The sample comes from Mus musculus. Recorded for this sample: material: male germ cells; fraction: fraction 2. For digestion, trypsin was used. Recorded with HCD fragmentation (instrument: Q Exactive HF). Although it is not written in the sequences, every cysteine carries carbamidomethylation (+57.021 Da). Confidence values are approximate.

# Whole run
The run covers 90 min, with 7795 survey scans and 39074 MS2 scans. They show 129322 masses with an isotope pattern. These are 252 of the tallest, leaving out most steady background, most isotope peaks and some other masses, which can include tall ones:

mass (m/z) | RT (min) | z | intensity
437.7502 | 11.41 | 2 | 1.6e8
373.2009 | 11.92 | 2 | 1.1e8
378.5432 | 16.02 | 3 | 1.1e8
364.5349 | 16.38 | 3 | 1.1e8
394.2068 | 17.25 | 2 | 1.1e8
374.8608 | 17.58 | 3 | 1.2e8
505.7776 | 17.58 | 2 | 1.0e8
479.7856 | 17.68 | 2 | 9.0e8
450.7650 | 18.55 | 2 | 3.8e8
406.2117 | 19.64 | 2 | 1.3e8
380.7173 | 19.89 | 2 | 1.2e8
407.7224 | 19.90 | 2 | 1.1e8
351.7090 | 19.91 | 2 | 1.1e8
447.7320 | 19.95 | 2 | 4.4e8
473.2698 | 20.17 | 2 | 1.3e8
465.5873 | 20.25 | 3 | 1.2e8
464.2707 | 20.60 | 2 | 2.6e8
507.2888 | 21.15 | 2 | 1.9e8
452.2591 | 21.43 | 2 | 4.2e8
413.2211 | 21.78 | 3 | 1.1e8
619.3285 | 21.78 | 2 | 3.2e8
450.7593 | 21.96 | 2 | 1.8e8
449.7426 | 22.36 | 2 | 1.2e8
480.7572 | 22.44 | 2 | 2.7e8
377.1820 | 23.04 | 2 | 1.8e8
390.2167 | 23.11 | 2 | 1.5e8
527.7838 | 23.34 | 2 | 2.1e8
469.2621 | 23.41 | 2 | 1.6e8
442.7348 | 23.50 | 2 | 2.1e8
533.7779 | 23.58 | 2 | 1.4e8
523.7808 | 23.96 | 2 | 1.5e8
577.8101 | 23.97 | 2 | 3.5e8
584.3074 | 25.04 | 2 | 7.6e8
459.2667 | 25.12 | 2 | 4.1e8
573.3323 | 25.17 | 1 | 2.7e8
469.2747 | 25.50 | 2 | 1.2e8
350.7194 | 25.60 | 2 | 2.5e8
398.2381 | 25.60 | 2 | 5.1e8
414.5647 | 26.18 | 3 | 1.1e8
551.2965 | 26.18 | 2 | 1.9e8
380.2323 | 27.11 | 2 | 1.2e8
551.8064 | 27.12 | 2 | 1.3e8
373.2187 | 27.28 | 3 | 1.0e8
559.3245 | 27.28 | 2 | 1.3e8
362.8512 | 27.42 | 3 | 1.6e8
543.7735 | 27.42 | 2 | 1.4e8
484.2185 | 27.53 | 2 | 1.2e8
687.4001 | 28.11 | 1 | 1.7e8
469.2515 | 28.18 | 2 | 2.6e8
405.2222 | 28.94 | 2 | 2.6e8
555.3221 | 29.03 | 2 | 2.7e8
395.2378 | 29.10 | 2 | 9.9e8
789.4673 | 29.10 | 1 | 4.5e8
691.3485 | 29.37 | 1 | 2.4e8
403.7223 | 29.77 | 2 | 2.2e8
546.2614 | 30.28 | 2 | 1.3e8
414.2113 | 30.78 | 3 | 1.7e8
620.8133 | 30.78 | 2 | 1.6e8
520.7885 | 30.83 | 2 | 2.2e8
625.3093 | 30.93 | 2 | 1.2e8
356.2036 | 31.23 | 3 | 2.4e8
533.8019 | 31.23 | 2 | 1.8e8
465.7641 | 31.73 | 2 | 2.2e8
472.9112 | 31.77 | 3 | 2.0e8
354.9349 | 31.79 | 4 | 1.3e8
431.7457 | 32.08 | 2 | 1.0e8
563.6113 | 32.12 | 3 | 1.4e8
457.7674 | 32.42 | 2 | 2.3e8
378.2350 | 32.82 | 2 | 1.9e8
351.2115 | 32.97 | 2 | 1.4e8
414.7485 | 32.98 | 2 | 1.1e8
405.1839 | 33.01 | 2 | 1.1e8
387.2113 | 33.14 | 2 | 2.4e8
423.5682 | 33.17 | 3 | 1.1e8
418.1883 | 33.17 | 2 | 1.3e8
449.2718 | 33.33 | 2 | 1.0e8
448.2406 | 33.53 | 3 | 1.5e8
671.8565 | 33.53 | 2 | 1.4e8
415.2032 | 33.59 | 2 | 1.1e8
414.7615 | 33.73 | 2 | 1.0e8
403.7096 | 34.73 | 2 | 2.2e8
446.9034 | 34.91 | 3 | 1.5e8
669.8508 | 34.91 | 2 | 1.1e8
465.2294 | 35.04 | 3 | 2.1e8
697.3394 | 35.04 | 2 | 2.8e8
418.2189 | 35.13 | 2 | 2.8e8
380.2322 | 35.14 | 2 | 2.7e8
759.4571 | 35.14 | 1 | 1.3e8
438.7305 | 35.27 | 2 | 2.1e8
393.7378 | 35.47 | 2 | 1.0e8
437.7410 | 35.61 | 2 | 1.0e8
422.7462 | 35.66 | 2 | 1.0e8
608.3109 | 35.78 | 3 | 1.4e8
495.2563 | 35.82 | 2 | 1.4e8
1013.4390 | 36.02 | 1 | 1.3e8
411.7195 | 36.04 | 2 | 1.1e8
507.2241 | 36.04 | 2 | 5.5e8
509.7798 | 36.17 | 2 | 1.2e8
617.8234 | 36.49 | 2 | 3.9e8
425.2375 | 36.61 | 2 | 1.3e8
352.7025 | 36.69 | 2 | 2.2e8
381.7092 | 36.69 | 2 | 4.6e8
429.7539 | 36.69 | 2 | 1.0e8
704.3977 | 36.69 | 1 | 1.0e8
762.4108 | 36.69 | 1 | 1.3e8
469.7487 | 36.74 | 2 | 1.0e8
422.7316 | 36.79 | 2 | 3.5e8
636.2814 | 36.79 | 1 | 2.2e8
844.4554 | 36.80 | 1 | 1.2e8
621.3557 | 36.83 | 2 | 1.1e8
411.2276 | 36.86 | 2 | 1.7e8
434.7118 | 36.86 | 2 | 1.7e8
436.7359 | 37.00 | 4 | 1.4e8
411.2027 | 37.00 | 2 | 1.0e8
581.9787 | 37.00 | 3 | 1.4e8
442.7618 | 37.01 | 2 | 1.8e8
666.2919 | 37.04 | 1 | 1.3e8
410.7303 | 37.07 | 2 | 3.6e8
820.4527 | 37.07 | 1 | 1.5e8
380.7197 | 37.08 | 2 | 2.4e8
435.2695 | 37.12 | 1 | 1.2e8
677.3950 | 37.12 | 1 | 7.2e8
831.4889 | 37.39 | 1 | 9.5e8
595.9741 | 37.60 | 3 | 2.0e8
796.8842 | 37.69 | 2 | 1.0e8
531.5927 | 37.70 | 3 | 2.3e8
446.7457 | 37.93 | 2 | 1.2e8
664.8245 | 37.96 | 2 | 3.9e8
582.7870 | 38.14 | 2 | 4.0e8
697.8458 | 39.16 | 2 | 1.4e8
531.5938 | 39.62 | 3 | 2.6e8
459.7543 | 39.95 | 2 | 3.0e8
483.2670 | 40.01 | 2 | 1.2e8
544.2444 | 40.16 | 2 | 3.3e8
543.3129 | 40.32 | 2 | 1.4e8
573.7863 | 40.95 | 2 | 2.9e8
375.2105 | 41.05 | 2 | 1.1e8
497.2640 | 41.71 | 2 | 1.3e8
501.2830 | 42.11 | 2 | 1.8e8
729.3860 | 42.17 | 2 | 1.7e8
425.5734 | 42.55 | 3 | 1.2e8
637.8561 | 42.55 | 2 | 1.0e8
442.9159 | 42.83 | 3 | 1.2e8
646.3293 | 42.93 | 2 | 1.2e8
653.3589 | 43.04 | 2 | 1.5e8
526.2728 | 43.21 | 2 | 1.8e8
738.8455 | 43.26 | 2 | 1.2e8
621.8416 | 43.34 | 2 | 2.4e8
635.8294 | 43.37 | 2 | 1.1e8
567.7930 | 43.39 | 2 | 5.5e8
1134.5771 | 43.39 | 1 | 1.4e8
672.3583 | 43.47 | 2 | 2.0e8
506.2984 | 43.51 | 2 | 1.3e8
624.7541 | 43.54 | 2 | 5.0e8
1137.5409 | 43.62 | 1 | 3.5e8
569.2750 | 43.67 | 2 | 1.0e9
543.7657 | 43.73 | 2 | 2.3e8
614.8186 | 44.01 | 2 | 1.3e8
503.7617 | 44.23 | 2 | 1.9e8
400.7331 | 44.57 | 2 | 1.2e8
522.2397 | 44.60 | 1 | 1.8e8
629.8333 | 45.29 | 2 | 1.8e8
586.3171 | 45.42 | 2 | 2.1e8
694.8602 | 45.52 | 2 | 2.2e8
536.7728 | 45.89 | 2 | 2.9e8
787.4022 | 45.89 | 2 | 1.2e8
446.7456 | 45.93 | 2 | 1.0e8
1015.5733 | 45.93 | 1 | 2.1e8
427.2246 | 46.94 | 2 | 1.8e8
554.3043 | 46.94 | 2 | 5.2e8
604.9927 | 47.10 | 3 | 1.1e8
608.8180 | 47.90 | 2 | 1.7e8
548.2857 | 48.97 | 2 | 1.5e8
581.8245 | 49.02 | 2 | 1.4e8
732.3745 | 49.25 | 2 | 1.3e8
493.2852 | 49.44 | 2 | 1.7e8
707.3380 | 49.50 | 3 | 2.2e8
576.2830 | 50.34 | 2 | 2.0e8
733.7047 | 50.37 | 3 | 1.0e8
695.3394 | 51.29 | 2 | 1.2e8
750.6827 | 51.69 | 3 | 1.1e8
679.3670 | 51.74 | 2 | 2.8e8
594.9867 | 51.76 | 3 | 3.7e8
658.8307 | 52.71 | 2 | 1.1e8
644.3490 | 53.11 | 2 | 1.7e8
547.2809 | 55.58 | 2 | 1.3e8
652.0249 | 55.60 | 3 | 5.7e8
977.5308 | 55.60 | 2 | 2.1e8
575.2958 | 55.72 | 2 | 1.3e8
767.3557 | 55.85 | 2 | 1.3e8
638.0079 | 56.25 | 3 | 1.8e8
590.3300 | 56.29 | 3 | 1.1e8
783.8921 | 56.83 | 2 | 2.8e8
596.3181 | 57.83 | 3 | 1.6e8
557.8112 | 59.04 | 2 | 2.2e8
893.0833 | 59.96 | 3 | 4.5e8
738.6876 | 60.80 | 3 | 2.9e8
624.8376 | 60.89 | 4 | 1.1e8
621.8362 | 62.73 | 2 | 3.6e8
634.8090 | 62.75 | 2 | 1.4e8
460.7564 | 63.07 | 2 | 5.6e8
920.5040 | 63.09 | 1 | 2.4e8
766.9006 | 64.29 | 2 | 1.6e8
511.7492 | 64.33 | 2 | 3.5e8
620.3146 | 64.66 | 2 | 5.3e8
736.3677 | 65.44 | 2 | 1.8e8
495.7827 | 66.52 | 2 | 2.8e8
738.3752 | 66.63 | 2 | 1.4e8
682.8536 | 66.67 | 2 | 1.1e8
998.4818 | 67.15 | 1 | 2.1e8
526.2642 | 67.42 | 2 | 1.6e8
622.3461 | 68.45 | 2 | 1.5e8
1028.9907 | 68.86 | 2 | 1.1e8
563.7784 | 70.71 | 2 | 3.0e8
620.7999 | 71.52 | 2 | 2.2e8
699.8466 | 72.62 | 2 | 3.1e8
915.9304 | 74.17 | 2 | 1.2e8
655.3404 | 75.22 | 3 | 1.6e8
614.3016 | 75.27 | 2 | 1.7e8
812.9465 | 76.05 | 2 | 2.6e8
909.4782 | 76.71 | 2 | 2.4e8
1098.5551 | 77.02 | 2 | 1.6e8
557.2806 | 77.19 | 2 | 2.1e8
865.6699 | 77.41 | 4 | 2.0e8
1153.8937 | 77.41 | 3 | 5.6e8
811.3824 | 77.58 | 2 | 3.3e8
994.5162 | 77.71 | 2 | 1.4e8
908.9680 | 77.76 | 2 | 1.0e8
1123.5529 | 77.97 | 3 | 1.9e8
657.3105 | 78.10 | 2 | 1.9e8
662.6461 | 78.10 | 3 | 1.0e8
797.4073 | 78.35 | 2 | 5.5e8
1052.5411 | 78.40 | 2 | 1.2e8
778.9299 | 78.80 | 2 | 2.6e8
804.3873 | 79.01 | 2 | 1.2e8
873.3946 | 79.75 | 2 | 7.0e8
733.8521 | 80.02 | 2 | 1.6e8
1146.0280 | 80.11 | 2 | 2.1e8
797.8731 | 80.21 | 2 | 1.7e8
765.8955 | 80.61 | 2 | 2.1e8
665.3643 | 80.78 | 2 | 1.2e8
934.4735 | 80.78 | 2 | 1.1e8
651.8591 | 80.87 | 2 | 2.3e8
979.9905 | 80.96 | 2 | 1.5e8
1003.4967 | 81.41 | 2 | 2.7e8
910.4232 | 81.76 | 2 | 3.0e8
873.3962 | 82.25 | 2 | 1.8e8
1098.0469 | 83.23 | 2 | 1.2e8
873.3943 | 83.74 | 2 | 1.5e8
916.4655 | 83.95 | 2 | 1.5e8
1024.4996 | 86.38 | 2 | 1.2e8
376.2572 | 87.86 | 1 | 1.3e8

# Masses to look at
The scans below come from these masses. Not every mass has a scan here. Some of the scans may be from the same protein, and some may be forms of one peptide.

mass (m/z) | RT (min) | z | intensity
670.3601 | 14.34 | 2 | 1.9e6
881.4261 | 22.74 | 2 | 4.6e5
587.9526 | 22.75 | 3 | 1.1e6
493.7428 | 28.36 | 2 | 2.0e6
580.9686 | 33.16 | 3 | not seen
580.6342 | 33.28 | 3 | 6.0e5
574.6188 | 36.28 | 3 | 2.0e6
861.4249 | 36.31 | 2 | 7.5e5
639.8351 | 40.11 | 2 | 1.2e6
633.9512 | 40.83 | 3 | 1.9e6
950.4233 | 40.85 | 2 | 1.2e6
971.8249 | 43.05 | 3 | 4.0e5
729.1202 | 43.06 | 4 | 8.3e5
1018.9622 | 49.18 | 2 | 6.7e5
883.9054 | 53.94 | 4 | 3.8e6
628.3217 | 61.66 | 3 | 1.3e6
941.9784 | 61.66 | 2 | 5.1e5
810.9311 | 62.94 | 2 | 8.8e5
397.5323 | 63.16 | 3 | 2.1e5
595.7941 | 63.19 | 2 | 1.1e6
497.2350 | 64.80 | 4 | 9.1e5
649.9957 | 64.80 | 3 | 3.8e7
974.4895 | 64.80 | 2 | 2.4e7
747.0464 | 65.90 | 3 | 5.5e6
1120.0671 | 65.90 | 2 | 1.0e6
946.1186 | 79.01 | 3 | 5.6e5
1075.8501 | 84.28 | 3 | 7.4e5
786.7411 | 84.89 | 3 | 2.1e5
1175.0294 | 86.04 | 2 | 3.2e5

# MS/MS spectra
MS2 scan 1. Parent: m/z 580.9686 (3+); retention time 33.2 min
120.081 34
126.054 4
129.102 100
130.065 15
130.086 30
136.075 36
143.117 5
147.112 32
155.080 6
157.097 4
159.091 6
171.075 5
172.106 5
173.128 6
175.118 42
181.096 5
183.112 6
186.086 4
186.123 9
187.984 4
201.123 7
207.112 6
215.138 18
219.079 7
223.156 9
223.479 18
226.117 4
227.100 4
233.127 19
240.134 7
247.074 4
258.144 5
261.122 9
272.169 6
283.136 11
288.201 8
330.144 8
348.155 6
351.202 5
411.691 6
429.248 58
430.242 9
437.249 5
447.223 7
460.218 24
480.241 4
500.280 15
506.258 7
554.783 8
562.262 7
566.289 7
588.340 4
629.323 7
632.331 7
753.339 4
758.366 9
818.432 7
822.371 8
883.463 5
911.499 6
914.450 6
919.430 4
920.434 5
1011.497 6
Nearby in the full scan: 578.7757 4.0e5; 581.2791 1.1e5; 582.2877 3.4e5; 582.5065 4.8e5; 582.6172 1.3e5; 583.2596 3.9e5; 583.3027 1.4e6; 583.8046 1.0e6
Best candidate: GKPYSVPPGVEEAPGQK at M+1
Confidence: confident, 99%
Alternative assignments: -
Assigned peaks: 129.102 y1-H2O, 429.248 y4, 136.075 immonium Y, 147.112 y1, 130.086 y1-NH3, 500.280 y5, 186.123 b2, 758.366 y7, 554.783 y11 2+, 330.144 int. PYS-H2O, 632.331 b6, 506.258 y10 2+, 629.323 y6, 447.223 int. PYSV, 348.155 int. PYS, 1011.497 y10, 914.450 y9, 351.202 int. VPPG, 258.144 y2-NH3, 883.463 b9, 480.241 int. PPGVE, 226.117 int. APG

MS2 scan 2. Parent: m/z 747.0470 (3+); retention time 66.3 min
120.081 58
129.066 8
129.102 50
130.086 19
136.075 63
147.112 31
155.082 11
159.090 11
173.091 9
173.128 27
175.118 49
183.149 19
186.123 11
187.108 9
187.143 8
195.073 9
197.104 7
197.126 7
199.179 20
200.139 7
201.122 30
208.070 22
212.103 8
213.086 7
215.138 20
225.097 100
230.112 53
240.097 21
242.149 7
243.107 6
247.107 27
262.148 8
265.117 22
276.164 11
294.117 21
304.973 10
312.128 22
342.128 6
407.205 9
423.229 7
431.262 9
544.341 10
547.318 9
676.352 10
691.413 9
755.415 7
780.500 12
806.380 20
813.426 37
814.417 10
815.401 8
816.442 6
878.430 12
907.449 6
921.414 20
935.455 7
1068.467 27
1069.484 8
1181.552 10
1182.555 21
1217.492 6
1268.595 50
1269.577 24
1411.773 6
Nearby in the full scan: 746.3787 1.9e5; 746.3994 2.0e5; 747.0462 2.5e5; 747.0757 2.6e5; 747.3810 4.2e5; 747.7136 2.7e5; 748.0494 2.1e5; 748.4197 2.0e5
Best candidate: TQEQQDVLENLKHELATSR
Confidence: fairly confident, 90%
Alternative assignments: -
Assigned peaks: 230.112 b2, 175.118 y1, 813.426 y7, 676.352 y6, 547.318 y5, 407.205 y7 2+, 212.103 b2-H2O, 262.148 y2, 755.415 y13 2+, 213.086 b2-NH3, 342.128 b3-NH3

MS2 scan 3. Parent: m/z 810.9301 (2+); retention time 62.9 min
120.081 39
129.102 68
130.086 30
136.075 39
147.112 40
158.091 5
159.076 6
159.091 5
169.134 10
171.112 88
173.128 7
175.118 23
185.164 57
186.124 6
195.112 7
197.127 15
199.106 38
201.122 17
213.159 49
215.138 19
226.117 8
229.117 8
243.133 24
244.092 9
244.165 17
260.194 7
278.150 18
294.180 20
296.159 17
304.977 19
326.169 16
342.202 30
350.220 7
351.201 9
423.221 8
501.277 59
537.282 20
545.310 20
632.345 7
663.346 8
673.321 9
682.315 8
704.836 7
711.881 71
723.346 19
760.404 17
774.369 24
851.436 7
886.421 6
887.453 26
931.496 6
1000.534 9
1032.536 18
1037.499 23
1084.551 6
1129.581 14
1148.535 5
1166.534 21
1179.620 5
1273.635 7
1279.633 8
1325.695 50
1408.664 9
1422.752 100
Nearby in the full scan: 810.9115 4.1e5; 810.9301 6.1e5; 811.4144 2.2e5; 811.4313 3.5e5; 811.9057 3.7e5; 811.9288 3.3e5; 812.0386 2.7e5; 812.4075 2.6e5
Best candidate: TPPPVELLTGDGAPTR
Confidence: confident, 99%
Alternative assignments: -
Assigned peaks: 1422.752 y14, 171.112 a2, 711.881 y14 2+, 501.277 y5, 1325.695 y13, 199.106 b2, 342.202 int. VEL, 887.453 y9, 774.369 y8, 243.133 int. EL, 175.118 y1, 294.180 int. PPV, 215.138 int. LT, 278.150 b3-H2O, 201.122 int. VE-CO, 296.159 b3, 760.404 y15 2+, 326.169 int. PVE, 197.127 int. PV, 1129.581 y11, 169.134 int. PV-CO, 673.321 y7, 1000.534 y10, 244.092 int. DGA, 423.221 int. PPVE, 229.117 int. VE, 226.117 int. GAP, 663.346 y13 2+, 195.112 int. PP, 159.076 int. TG, 158.091 y1-NH3

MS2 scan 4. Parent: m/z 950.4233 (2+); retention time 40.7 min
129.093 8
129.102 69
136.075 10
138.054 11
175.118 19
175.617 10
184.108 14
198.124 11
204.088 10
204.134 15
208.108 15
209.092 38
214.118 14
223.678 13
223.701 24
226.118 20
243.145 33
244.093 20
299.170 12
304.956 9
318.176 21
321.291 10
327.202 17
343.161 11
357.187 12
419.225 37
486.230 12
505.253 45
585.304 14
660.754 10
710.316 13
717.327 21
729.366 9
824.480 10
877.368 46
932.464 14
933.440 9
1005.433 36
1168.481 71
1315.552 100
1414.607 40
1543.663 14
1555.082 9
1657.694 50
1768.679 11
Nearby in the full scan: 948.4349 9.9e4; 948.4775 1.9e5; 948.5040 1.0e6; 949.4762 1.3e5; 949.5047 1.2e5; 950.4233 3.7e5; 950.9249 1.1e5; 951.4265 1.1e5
Best candidate: NKNEVFYQCPDQMAR
Confidence: confident, 99%
Alternative assignments: -
Assigned peaks: 1315.552 y10, 1168.481 y9, 1657.694 y13, 877.368 y7, 505.253 y4, 1414.607 y11, 1005.433 y8, 243.145 b2, 717.327 y6, 244.093 int. NE, 226.118 b2-NH3, 175.118 y1, 585.304 b5, 1543.663 y12, 357.187 b3, 486.230 b4, 343.161 int. NEV, 136.075 immonium Y

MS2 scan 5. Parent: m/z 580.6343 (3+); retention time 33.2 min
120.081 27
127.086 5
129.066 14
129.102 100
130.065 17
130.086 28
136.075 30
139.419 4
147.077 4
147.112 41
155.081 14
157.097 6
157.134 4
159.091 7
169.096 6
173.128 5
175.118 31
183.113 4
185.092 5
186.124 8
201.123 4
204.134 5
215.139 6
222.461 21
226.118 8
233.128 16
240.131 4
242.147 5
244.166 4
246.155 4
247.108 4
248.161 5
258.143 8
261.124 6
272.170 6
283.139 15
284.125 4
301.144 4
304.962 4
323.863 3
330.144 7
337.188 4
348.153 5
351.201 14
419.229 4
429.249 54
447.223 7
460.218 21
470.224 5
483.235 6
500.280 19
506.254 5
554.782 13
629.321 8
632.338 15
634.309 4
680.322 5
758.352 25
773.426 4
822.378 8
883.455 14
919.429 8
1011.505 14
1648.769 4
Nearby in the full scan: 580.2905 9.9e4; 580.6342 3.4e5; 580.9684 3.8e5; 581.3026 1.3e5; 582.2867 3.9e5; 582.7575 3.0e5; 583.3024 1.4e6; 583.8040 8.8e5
Best candidate: GKPYSVPPGVEEAPGQK
Confidence: confident, 99%
Alternative assignments: -
Assigned peaks: 129.102 y1-H2O, 147.112 y1, 136.075 immonium Y, 130.086 y1-NH3, 500.280 y5, 283.139 int. PGQ, 632.338 b6, 351.201 int. VPPG, 1011.505 y10, 883.455 b9, 554.782 y11 2+, 629.321 y6, 186.124 b2, 226.118 int. APG, 258.143 y2-NH3, 330.144 int. PYS-H2O, 447.223 int. PYSV, 169.096 b2-NH3, 506.254 y10 2+, 348.153 int. PYS

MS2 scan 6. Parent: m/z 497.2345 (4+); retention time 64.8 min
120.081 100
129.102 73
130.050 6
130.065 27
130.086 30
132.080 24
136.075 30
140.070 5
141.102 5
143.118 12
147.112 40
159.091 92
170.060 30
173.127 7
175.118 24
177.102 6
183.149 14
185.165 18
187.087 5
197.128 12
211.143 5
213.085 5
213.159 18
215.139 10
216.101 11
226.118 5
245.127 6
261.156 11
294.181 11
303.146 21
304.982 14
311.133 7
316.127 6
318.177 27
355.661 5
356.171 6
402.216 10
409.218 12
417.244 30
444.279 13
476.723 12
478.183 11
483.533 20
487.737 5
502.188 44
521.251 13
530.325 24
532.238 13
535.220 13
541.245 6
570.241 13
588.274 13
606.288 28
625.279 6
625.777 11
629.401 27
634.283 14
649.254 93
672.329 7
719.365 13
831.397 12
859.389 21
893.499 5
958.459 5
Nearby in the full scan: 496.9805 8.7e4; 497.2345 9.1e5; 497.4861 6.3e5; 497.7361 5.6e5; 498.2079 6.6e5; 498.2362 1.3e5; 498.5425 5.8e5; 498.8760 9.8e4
Best candidate: KGFSEGLWEIENNPTVK + a calcium ion in place of two protons (+37.947 Da) (site open)
Confidence: tentative, 40%
Alternative assignments: -
Assigned peaks: 120.081 immonium F, 159.091 immonium W, 129.102 y1-H2O, 147.112 y1, 130.086 y1-NH3, 606.288 b6, 634.283 y10 2+, 444.279 y4, 719.365 b7, 588.274 b6-H2O, 532.238 b5-NH3, 476.723 y8 2+, 625.777 y10-NH3 2+, 402.216 b4-H2O, 625.279 y10-H2O 2+, 541.245 y9 2+

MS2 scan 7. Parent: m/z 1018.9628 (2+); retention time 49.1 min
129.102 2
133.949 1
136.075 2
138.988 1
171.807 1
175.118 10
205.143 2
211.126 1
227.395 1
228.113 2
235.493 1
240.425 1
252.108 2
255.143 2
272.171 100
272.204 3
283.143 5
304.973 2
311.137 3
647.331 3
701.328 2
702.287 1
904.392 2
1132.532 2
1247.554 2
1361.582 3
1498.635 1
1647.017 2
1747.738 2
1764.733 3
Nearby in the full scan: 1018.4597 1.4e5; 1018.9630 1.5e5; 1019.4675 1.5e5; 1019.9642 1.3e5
Best candidate: YFLNHNDQTTTWQDPR at M+1
Confidence: fairly confident, 90%
Alternative assignments: -
Assigned peaks: 272.171 y2, 175.118 y1, 283.143 a2, 1361.582 y11, 1764.733 b14, 311.137 b2, 136.075 immonium Y, 255.143 y2-NH3, 1132.532 y9, 904.392 b7, 1247.554 y10, 701.328 y5, 252.108 int. NH, 1747.738 b14-NH3, 1498.635 y12

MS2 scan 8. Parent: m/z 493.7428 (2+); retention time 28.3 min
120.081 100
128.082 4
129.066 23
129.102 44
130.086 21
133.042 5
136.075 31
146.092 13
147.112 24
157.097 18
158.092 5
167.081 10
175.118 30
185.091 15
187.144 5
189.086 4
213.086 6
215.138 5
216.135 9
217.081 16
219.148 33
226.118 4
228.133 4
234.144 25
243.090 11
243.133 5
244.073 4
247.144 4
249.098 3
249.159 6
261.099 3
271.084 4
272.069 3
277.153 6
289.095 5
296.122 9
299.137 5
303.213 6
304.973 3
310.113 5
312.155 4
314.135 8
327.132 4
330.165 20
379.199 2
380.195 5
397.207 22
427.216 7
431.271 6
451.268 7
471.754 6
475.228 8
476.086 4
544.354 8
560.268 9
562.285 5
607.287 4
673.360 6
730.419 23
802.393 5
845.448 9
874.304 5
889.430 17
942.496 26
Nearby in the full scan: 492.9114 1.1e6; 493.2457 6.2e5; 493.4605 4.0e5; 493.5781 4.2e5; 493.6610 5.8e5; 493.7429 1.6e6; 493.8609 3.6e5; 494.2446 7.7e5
Best candidate: PSELYYSK
Confidence: confident, 99%
Alternative assignments: -
Assigned peaks: 129.102 y1-H2O, 136.075 immonium Y, 234.144 y2, 147.112 y1, 397.207 y3, 130.086 y1-NH3, 330.165 int. SEL, 157.097 a2, 889.430 y7, 185.091 b2, 167.081 b2-H2O, 560.268 y4, 216.135 y2-H2O, 296.122 b3-H2O, 314.135 b3, 427.216 b4, 673.360 y5, 802.393 y6, 312.155 int. SEL-H2O, 379.199 y3-H2O

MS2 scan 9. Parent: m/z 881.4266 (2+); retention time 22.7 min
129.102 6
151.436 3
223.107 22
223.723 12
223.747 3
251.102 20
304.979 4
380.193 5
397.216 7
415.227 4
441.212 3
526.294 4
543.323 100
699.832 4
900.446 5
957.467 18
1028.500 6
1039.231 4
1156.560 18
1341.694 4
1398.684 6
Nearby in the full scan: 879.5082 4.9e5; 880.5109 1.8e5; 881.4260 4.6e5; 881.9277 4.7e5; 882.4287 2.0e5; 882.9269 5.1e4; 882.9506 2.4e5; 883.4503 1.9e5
Best candidate: SYLGGGAGAAGGGGADPGNKK
Confidence: fairly confident, 90%
Alternative assignments: -
Assigned peaks: 543.323 y5, 223.107 a2, 251.102 b2, 1156.560 y14, 957.467 y11, 397.216 int. PGNK, 1028.500 y12, 129.102 y1-H2O, 900.446 y10, 699.832 y18 2+, 526.294 y5-NH3

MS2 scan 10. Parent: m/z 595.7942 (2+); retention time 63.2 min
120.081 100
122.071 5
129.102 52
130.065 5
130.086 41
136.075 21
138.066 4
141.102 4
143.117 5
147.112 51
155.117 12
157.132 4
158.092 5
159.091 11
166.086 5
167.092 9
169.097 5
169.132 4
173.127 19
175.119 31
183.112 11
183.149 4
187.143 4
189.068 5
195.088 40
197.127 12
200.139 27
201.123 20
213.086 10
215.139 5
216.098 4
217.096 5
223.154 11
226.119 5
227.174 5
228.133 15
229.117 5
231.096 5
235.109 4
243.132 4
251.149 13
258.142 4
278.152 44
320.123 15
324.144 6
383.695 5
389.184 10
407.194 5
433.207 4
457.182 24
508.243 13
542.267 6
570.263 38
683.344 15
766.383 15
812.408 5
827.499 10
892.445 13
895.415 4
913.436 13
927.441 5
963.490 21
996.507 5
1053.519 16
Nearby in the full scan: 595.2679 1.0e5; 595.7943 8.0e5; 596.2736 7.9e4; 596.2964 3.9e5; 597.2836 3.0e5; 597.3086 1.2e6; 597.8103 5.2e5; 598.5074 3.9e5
Best candidate: HGFDLLTEMK
Confidence: confident, 99%
Alternative assignments: -
Assigned peaks: 120.081 immonium F, 129.102 y1-H2O, 147.112 y1, 278.152 y2, 130.086 y1-NH3, 195.088 b2, 570.263 b5, 457.182 b4, 201.123 int. DL-CO, 1053.519 y9, 766.383 b7-H2O, 320.123 int. GFD, 683.344 b6, 913.436 b8, 508.243 y4, 197.127 int. LT-H2O, 389.184 y3-H2O, 213.086 int. TE-H2O, 167.092 a2, 542.267 a5, 324.144 b3-H2O, 215.139 int. LT, 383.695 b7-H2O 2+, 231.096 int. TE, 229.117 int. DL, 996.507 y8, 407.194 y3, 227.174 int. LL, 433.207 int. GFDL, 187.143 int. LT-CO, 895.415 b8-H2O

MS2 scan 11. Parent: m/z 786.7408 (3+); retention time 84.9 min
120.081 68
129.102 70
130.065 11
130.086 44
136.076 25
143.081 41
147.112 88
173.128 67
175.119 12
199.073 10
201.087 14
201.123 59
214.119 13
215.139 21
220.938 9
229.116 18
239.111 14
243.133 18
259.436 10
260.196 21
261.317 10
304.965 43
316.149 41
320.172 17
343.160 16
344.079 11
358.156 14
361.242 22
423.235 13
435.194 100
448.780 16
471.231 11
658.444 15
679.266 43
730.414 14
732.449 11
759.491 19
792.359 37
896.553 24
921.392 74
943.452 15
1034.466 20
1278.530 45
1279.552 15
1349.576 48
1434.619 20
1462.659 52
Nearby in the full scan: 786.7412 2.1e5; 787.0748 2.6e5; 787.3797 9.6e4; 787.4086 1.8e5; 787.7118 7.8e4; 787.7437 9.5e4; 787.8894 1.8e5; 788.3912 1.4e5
Best candidate: RYN(deam)EDLELEDAIHTAILTLK
Confidence: confident, 98%
Alternative assignments: -
Assigned peaks: 435.194 b3, 147.112 y1, 921.392 b7, 129.102 y1-H2O, 201.123 int. DL-CO, 1462.659 b12, 1349.576 b11, 1278.530 b10, 130.086 y1-NH3, 679.266 b5, 792.359 b6, 136.076 immonium Y, 896.553 y8, 361.242 y3, 215.139 int. LT, 260.196 y2, 1034.466 b8, 759.491 y7, 229.116 int. DL, 243.133 int. LE, 320.172 b2, 448.780 y8 2+, 658.444 y6, 358.156 int. EDL, 239.111 int. HT, 423.235 int. AIHT

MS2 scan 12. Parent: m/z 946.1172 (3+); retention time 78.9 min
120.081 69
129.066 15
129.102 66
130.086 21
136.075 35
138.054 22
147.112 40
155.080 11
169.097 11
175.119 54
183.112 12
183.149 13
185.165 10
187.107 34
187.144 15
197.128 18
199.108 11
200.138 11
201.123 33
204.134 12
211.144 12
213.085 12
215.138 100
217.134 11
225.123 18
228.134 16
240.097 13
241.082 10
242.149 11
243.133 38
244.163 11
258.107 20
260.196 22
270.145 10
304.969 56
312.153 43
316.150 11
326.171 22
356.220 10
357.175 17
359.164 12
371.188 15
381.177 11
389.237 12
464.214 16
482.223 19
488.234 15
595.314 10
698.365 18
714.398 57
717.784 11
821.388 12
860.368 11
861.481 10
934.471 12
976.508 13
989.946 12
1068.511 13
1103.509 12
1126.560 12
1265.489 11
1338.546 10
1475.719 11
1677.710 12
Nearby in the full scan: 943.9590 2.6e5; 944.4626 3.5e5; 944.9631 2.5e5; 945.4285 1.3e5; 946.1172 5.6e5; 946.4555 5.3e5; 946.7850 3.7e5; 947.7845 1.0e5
Best candidate: ELSSTLAGVSDVSFDSDHQFPLDELK
Confidence: fairly confident, 90%
Alternative assignments: -
Assigned peaks: 215.138 a2, 120.081 immonium F, 129.102 y1-H2O, 714.398 y6, 312.153 b3-H2O, 147.112 y1, 243.133 b2, 260.196 y2, 326.171 int. PLD, 130.086 y1-NH3, 225.123 b2-H2O, 228.134 int. AGV, 389.237 y3, 989.946 y17 2+, 1103.509 y20 2+, 242.149 int. LAG, 861.481 y7

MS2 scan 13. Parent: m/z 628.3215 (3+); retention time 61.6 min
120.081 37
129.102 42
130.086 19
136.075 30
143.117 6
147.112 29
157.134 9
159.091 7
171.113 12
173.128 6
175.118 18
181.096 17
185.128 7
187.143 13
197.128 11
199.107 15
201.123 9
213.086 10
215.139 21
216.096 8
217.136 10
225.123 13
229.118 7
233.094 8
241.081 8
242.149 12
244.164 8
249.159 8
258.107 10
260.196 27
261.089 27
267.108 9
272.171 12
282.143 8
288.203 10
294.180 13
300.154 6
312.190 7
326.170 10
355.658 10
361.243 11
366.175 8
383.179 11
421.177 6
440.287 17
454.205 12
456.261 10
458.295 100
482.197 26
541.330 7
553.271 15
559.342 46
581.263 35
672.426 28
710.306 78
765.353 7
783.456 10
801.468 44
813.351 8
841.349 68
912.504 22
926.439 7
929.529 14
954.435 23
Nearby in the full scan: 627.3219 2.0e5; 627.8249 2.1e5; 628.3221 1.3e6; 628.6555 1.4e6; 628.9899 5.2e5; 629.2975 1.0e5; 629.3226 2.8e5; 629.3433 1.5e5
Best candidate: SQEHVEMLQEITPTLK
Confidence: confident, 99%
Alternative assignments: -
Assigned peaks: 458.295 y4, 710.306 b6, 841.349 b7, 559.342 y5, 801.468 y7, 129.102 y1-H2O, 581.263 b5, 147.112 y1, 672.426 y6, 261.089 int. EM, 260.196 y2, 482.197 b4, 954.435 b8, 912.504 y8-NH3, 215.139 int. IT, 130.086 y1-NH3, 181.096 int. TP-H2O, 440.287 y4-H2O, 553.271 a5, 199.107 int. TP, 929.529 y8, 187.143 int. IT-CO, 294.180 int. ITP-H2O, 454.205 a4, 171.113 int. TP-CO, 242.149 int. LQ, 361.243 y3, 197.128 int. IT-H2O, 355.658 b6 2+, 456.261 y8-H2O 2+, 258.107 int. QE, 783.456 y7-H2O, 267.108 int. EH, 201.123 int. VE-CO, 813.351 a7, 233.094 int. EM-CO, 216.096 b2, 366.175 int. EHV, 282.143 int. TPT-H2O, 229.118 int. VE, 541.330 y5-H2O, 312.190 int. ITP, 926.439 a8, 421.177 b7 2+, 300.154 int. TPT

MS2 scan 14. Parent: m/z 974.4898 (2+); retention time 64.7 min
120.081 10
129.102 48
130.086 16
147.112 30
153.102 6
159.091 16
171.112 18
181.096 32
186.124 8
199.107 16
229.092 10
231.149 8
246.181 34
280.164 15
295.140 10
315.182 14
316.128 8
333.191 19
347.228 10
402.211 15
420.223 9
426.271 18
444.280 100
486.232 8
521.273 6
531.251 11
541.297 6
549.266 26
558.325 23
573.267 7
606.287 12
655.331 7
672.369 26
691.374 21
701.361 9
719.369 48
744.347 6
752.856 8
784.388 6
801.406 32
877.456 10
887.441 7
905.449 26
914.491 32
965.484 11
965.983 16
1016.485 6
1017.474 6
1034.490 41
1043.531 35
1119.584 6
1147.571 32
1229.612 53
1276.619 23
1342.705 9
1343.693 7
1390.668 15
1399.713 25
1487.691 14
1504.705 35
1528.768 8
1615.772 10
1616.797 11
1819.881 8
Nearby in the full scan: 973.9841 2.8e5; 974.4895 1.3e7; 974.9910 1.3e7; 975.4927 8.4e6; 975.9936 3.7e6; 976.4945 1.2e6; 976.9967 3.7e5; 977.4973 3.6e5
Best candidate: KGFSEGLWEIENNPTVK
Confidence: confident, 99%
Alternative assignments: -
Assigned peaks: 444.280 y4, 1229.612 y10, 719.369 b7, 129.102 y1-H2O, 1034.490 b9, 1504.705 b13, 1043.531 y9, 246.181 y2, 1147.571 b10, 801.406 y7, 914.491 y8, 181.096 int. PT-H2O, 147.112 y1, 549.266 b5, 905.449 b8, 672.369 y6, 1399.713 y12, 1276.619 b11, 558.325 y5, 691.374 a7, 333.191 b3, 426.271 y4-H2O, 171.112 int. GL, 159.091 immonium W, 130.086 y1-NH3, 199.107 int. PT, 965.983 p-NH3 2+, 402.211 b4-H2O, 1390.668 b12, 315.182 b3-H2O, 606.287 b6, 965.484 p-H2O 2+, 531.251 b5-H2O, 877.456 a8, 347.228 y3, 120.081 immonium F, 229.092 int. NN, 1342.705 y11, 701.361 b7-H2O, 420.223 b4, 1528.768 y13, 752.856 b13 2+, 1819.881 y16, 486.232 int. EGLW, 186.124 b2, 316.128 int. WE, 887.441 b8-H2O, 521.273 a5, 784.388 y7-NH3, 541.297 y5-NH3, 1016.485 b9-H2O, 1017.474 b9-NH3, 1119.584 a10, 744.347 b13-NH3 2+

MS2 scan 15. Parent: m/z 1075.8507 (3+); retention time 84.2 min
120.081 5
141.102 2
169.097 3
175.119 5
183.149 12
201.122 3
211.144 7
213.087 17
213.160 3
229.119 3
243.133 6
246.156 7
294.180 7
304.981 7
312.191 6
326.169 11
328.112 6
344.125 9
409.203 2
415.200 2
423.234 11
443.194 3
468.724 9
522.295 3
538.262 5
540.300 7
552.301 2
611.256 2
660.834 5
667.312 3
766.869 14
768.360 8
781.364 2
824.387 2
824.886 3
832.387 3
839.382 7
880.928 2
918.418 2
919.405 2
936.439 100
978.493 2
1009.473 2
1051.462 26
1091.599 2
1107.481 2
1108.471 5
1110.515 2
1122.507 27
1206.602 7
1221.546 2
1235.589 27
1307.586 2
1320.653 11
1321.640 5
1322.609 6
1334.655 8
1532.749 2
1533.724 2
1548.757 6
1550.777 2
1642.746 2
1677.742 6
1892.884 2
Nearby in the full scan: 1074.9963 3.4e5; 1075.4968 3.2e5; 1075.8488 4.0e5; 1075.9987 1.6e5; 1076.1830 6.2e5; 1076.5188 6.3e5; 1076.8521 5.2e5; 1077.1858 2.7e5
Best candidate: IDPLTLDGLHMLNDPDMVLADPATEDTFR
Confidence: confident, 98%
Alternative assignments: -
Assigned peaks: 936.439 y8, 1235.589 y11, 1122.507 y10, 1051.462 y9, 213.087 int. DP, 183.149 int. PL-CO, 423.234 y3, 326.169 b3, 344.125 int. PDM, 468.724 y8 2+, 1334.655 y12, 768.360 y6, 294.180 int. PLT-H2O, 839.382 y7, 1206.602 b11, 540.300 b5, 211.144 int. PL, 312.191 int. PLT, 328.112 int. DPD, 1548.757 b14, 538.262 y4, 175.119 y1, 120.081 immonium F, 229.119 b2, 522.295 b5-H2O, 213.160 int. VL, 169.097 int. PA, 667.312 y5, 443.194 int. PDMV, 201.122 a2, 880.928 b16 2+, 919.405 y8-NH3, 918.418 y8-H2O, 141.102 int. PA-CO

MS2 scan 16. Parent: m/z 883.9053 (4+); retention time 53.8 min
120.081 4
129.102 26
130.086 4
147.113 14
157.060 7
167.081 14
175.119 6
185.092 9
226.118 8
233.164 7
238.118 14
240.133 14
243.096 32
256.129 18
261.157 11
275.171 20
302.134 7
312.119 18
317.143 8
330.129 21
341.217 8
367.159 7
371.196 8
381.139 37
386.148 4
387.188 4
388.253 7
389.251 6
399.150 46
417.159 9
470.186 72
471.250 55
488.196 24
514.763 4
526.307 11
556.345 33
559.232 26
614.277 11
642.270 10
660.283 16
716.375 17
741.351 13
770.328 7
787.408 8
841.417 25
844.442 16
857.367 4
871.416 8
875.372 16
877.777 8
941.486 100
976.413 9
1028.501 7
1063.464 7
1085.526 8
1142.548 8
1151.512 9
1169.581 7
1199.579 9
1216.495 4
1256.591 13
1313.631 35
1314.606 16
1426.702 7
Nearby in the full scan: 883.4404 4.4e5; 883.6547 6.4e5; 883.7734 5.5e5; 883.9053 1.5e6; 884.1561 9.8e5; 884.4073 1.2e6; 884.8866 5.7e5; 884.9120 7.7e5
Best candidate: unassigned

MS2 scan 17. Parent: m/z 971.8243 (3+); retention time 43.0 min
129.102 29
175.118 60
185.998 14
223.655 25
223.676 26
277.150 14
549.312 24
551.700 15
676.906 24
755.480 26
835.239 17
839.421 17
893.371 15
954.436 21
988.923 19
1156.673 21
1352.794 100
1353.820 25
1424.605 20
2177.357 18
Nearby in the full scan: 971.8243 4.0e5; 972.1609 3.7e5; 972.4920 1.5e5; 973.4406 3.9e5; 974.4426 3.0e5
Best candidate: VYREDETATEETHPVSWKPEIIKR
Confidence: tentative, 60%
Alternative assignments: -
Assigned peaks: 1352.794 y11, 175.118 y1, 755.480 y6, 676.906 y11 2+, 1156.673 y9, 1424.605 b12

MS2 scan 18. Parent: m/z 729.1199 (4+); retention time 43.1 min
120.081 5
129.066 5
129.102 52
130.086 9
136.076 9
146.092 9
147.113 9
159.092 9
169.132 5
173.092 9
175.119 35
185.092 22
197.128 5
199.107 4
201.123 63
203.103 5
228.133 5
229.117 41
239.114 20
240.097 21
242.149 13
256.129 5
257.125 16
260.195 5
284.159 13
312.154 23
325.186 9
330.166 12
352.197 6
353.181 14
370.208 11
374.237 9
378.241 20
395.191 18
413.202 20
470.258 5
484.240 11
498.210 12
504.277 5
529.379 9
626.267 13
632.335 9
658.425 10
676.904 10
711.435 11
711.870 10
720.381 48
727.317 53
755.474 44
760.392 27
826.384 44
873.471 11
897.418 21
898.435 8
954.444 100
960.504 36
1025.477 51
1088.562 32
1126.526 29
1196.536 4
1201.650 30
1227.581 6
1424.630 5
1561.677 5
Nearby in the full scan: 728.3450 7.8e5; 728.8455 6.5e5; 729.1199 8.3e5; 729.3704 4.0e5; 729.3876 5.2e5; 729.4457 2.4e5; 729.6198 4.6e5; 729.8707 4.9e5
Best candidate: VYREDETATEETHPVSWKPEIIKR
Confidence: fairly confident, 90%
Alternative assignments: -
Assigned peaks: 755.474 y6, 175.119 y1, 378.241 y6 2+, 676.904 y11 2+, 658.425 y5, 529.379 y4, 136.076 immonium Y, 159.092 immonium W, 1424.630 b12, 1561.677 b13
Further peaks fit a co-eluting peptide: QQIQSIQQSIER, charge 2, m/z 729.39; its peaks: 257.125 b2, 370.208 b3, 504.277 y4, 632.335 y5, 760.392 y6, 960.504 y8, 1088.562 y9, 1201.650 y10

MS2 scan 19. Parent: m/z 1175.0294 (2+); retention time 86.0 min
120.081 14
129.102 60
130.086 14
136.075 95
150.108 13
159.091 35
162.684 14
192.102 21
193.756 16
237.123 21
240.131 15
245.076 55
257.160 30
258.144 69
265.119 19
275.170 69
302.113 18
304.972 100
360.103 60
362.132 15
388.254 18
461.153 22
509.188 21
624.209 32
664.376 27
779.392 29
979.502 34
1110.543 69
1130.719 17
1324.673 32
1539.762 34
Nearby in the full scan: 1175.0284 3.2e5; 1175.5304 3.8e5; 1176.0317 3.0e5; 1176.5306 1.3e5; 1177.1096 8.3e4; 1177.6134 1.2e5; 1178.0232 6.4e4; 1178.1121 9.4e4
Best candidate: YTDEDWSQTLMTVDEFIQK
Confidence: confident, 99%
Alternative assignments: -
Assigned peaks: 136.075 immonium Y, 1110.543 y9, 258.144 y2-NH3, 275.170 y2, 360.103 int. DED, 129.102 y1-H2O, 245.076 int. DE, 159.091 immonium W, 979.502 y8, 1539.762 y13, 1324.673 y11, 624.209 b5, 257.160 y2-H2O, 779.392 y6, 664.376 y5, 509.188 b4, 237.123 a2, 265.119 b2, 302.113 int. DW, 388.254 y3, 362.132 b3-H2O, 120.081 immonium F, 130.086 y1-NH3

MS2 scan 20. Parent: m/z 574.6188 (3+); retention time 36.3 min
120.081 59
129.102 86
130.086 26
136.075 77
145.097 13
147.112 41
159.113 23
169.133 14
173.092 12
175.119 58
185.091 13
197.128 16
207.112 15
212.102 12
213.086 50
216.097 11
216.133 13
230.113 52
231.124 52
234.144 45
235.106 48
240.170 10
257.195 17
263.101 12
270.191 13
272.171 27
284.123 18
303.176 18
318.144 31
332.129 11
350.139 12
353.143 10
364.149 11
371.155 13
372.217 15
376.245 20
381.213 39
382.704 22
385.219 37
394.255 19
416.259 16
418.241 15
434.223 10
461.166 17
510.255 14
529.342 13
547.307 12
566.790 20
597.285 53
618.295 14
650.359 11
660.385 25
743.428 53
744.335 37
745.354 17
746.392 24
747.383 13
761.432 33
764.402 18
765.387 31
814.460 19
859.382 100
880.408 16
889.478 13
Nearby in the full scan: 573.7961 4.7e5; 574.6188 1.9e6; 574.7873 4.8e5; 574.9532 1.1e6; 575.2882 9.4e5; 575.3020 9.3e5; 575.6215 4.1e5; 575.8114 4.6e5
Best candidate: KKHPDASVN(deam)FSEFSK
Confidence: fairly confident, 95%
Alternative assignments: -
Assigned peaks: 859.382 y7, 129.102 b2 2+, 120.081 immonium F, 597.285 y5, 234.144 y2, 147.112 y1, 381.213 y3, 130.086 y1-NH3, 746.392 b7-H2O, 382.704 b7 2+, 376.245 b3-H2O, 394.255 b3, 284.123 int. PDA, 764.402 b7, 257.195 b2, 510.255 y4, 747.383 b7-NH3, 216.133 y2-H2O, 371.155 int. PDAS, 364.149 int. FSE, 240.170 b2-NH3

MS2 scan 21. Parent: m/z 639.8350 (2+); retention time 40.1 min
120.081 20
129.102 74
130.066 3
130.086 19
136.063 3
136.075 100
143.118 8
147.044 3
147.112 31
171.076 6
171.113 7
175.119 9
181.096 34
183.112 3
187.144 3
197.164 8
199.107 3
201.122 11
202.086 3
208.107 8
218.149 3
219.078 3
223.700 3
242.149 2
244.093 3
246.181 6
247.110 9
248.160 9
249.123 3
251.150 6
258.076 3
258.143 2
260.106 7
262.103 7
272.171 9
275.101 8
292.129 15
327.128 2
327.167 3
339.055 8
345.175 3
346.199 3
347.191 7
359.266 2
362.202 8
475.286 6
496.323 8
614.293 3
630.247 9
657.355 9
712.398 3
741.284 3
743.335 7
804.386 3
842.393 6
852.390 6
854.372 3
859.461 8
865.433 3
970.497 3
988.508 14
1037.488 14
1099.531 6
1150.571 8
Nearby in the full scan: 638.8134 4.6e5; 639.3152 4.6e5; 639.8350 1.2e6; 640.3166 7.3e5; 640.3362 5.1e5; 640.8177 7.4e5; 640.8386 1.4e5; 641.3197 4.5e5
Best candidate: KLGDFQDLNTK
Confidence: confident, 99%
Alternative assignments: -
Assigned peaks: 129.102 y1-H2O, 147.112 y1, 120.081 immonium F, 130.086 y1-NH3, 1037.488 y9, 248.160 y2, 362.202 y3, 1150.571 y10, 475.286 y4, 865.433 y7, 804.386 b7, 345.175 y3-NH3

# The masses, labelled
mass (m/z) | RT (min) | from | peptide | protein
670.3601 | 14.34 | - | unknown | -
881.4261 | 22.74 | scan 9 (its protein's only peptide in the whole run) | SYLGGGAGAAGGGGADPGNKK | Yy1 (rests on one peptide)
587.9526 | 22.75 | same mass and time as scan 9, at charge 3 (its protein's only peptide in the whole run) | SYLGGGAGAAGGGGADPGNKK | Yy1 (rests on one peptide)
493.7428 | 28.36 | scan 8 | PSELYYSK | Smg1
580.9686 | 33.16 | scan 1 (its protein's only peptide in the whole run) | GKPYSVPPGVEEAPGQK at M+1 | Ncaph2 (rests on one peptide)
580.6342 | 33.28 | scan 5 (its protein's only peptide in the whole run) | GKPYSVPPGVEEAPGQK | Ncaph2 (rests on one peptide)
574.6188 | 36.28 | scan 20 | KKHPDASVN(deam)FSEFSK | Hmgb1
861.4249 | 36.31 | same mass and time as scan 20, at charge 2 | KKHPDASVN(deam)FSEFSK | Hmgb1
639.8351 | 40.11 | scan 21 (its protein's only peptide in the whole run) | KLGDFQDLNTK | Tfcp2l1 (rests on one peptide)
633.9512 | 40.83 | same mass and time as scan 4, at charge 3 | NKNEVFYQCPDQMAR | Fbxo3
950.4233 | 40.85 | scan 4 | NKNEVFYQCPDQMAR | Fbxo3
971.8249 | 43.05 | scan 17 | VYREDETATEETHPVSWKPEIIKR (uncertain) | Plrg1, if the peptide is right
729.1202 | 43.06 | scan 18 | VYREDETATEETHPVSWKPEIIKR | Plrg1
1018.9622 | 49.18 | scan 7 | YFLNHNDQTTTWQDPR at M+1 | Yap1
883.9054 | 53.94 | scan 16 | unknown | -
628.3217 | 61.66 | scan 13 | SQEHVEMLQEITPTLK | Smg1
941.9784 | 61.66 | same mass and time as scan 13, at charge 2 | SQEHVEMLQEITPTLK | Smg1
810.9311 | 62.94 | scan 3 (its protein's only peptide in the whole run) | TPPPVELLTGDGAPTR | Phf1 (rests on one peptide)
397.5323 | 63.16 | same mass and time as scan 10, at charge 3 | HGFDLLTEMK | Smg1
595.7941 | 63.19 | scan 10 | HGFDLLTEMK | Smg1
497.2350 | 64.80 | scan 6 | KGFSEGLWEIENNPTVK and a calcium ion in place of two protons (+37.947 Da), position not fixed by the fragments (only a guess) | Hdgf, if the peptide is right
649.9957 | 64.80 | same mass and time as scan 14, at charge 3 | KGFSEGLWEIENNPTVK | Hdgf
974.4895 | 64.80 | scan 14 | KGFSEGLWEIENNPTVK | Hdgf
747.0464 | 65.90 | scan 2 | TQEQQDVLENLKHELATSR | Hip1
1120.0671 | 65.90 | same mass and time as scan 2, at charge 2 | TQEQQDVLENLKHELATSR | Hip1
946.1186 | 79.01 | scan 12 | ELSSTLAGVSDVSFDSDHQFPLDELK | Crtc1
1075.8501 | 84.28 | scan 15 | IDPLTLDGLHMLNDPDMVLADPATEDTFR | Crtc1
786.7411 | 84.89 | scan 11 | RYN(deam)EDLELEDAIHTAILTLK | Psma2
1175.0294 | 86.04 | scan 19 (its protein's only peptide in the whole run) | YTDEDWSQTLMTVDEFIQK | Kdm8 (rests on one peptide)

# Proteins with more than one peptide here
- Scans 8, 10 and 13: 3 peptides of Serine/threonine-protein kinase SMG1 (Smg1, Q8BKX6). These scans cover residues 1048-1057, 2247-2254 and 3479-3494 of its 3658 residues.
- Scans 12 and 15: 2 peptides of CREB-regulated transcription coactivator 1 (Crtc1, Q68ED7). These scans cover residues 572-626 of its 630 residues.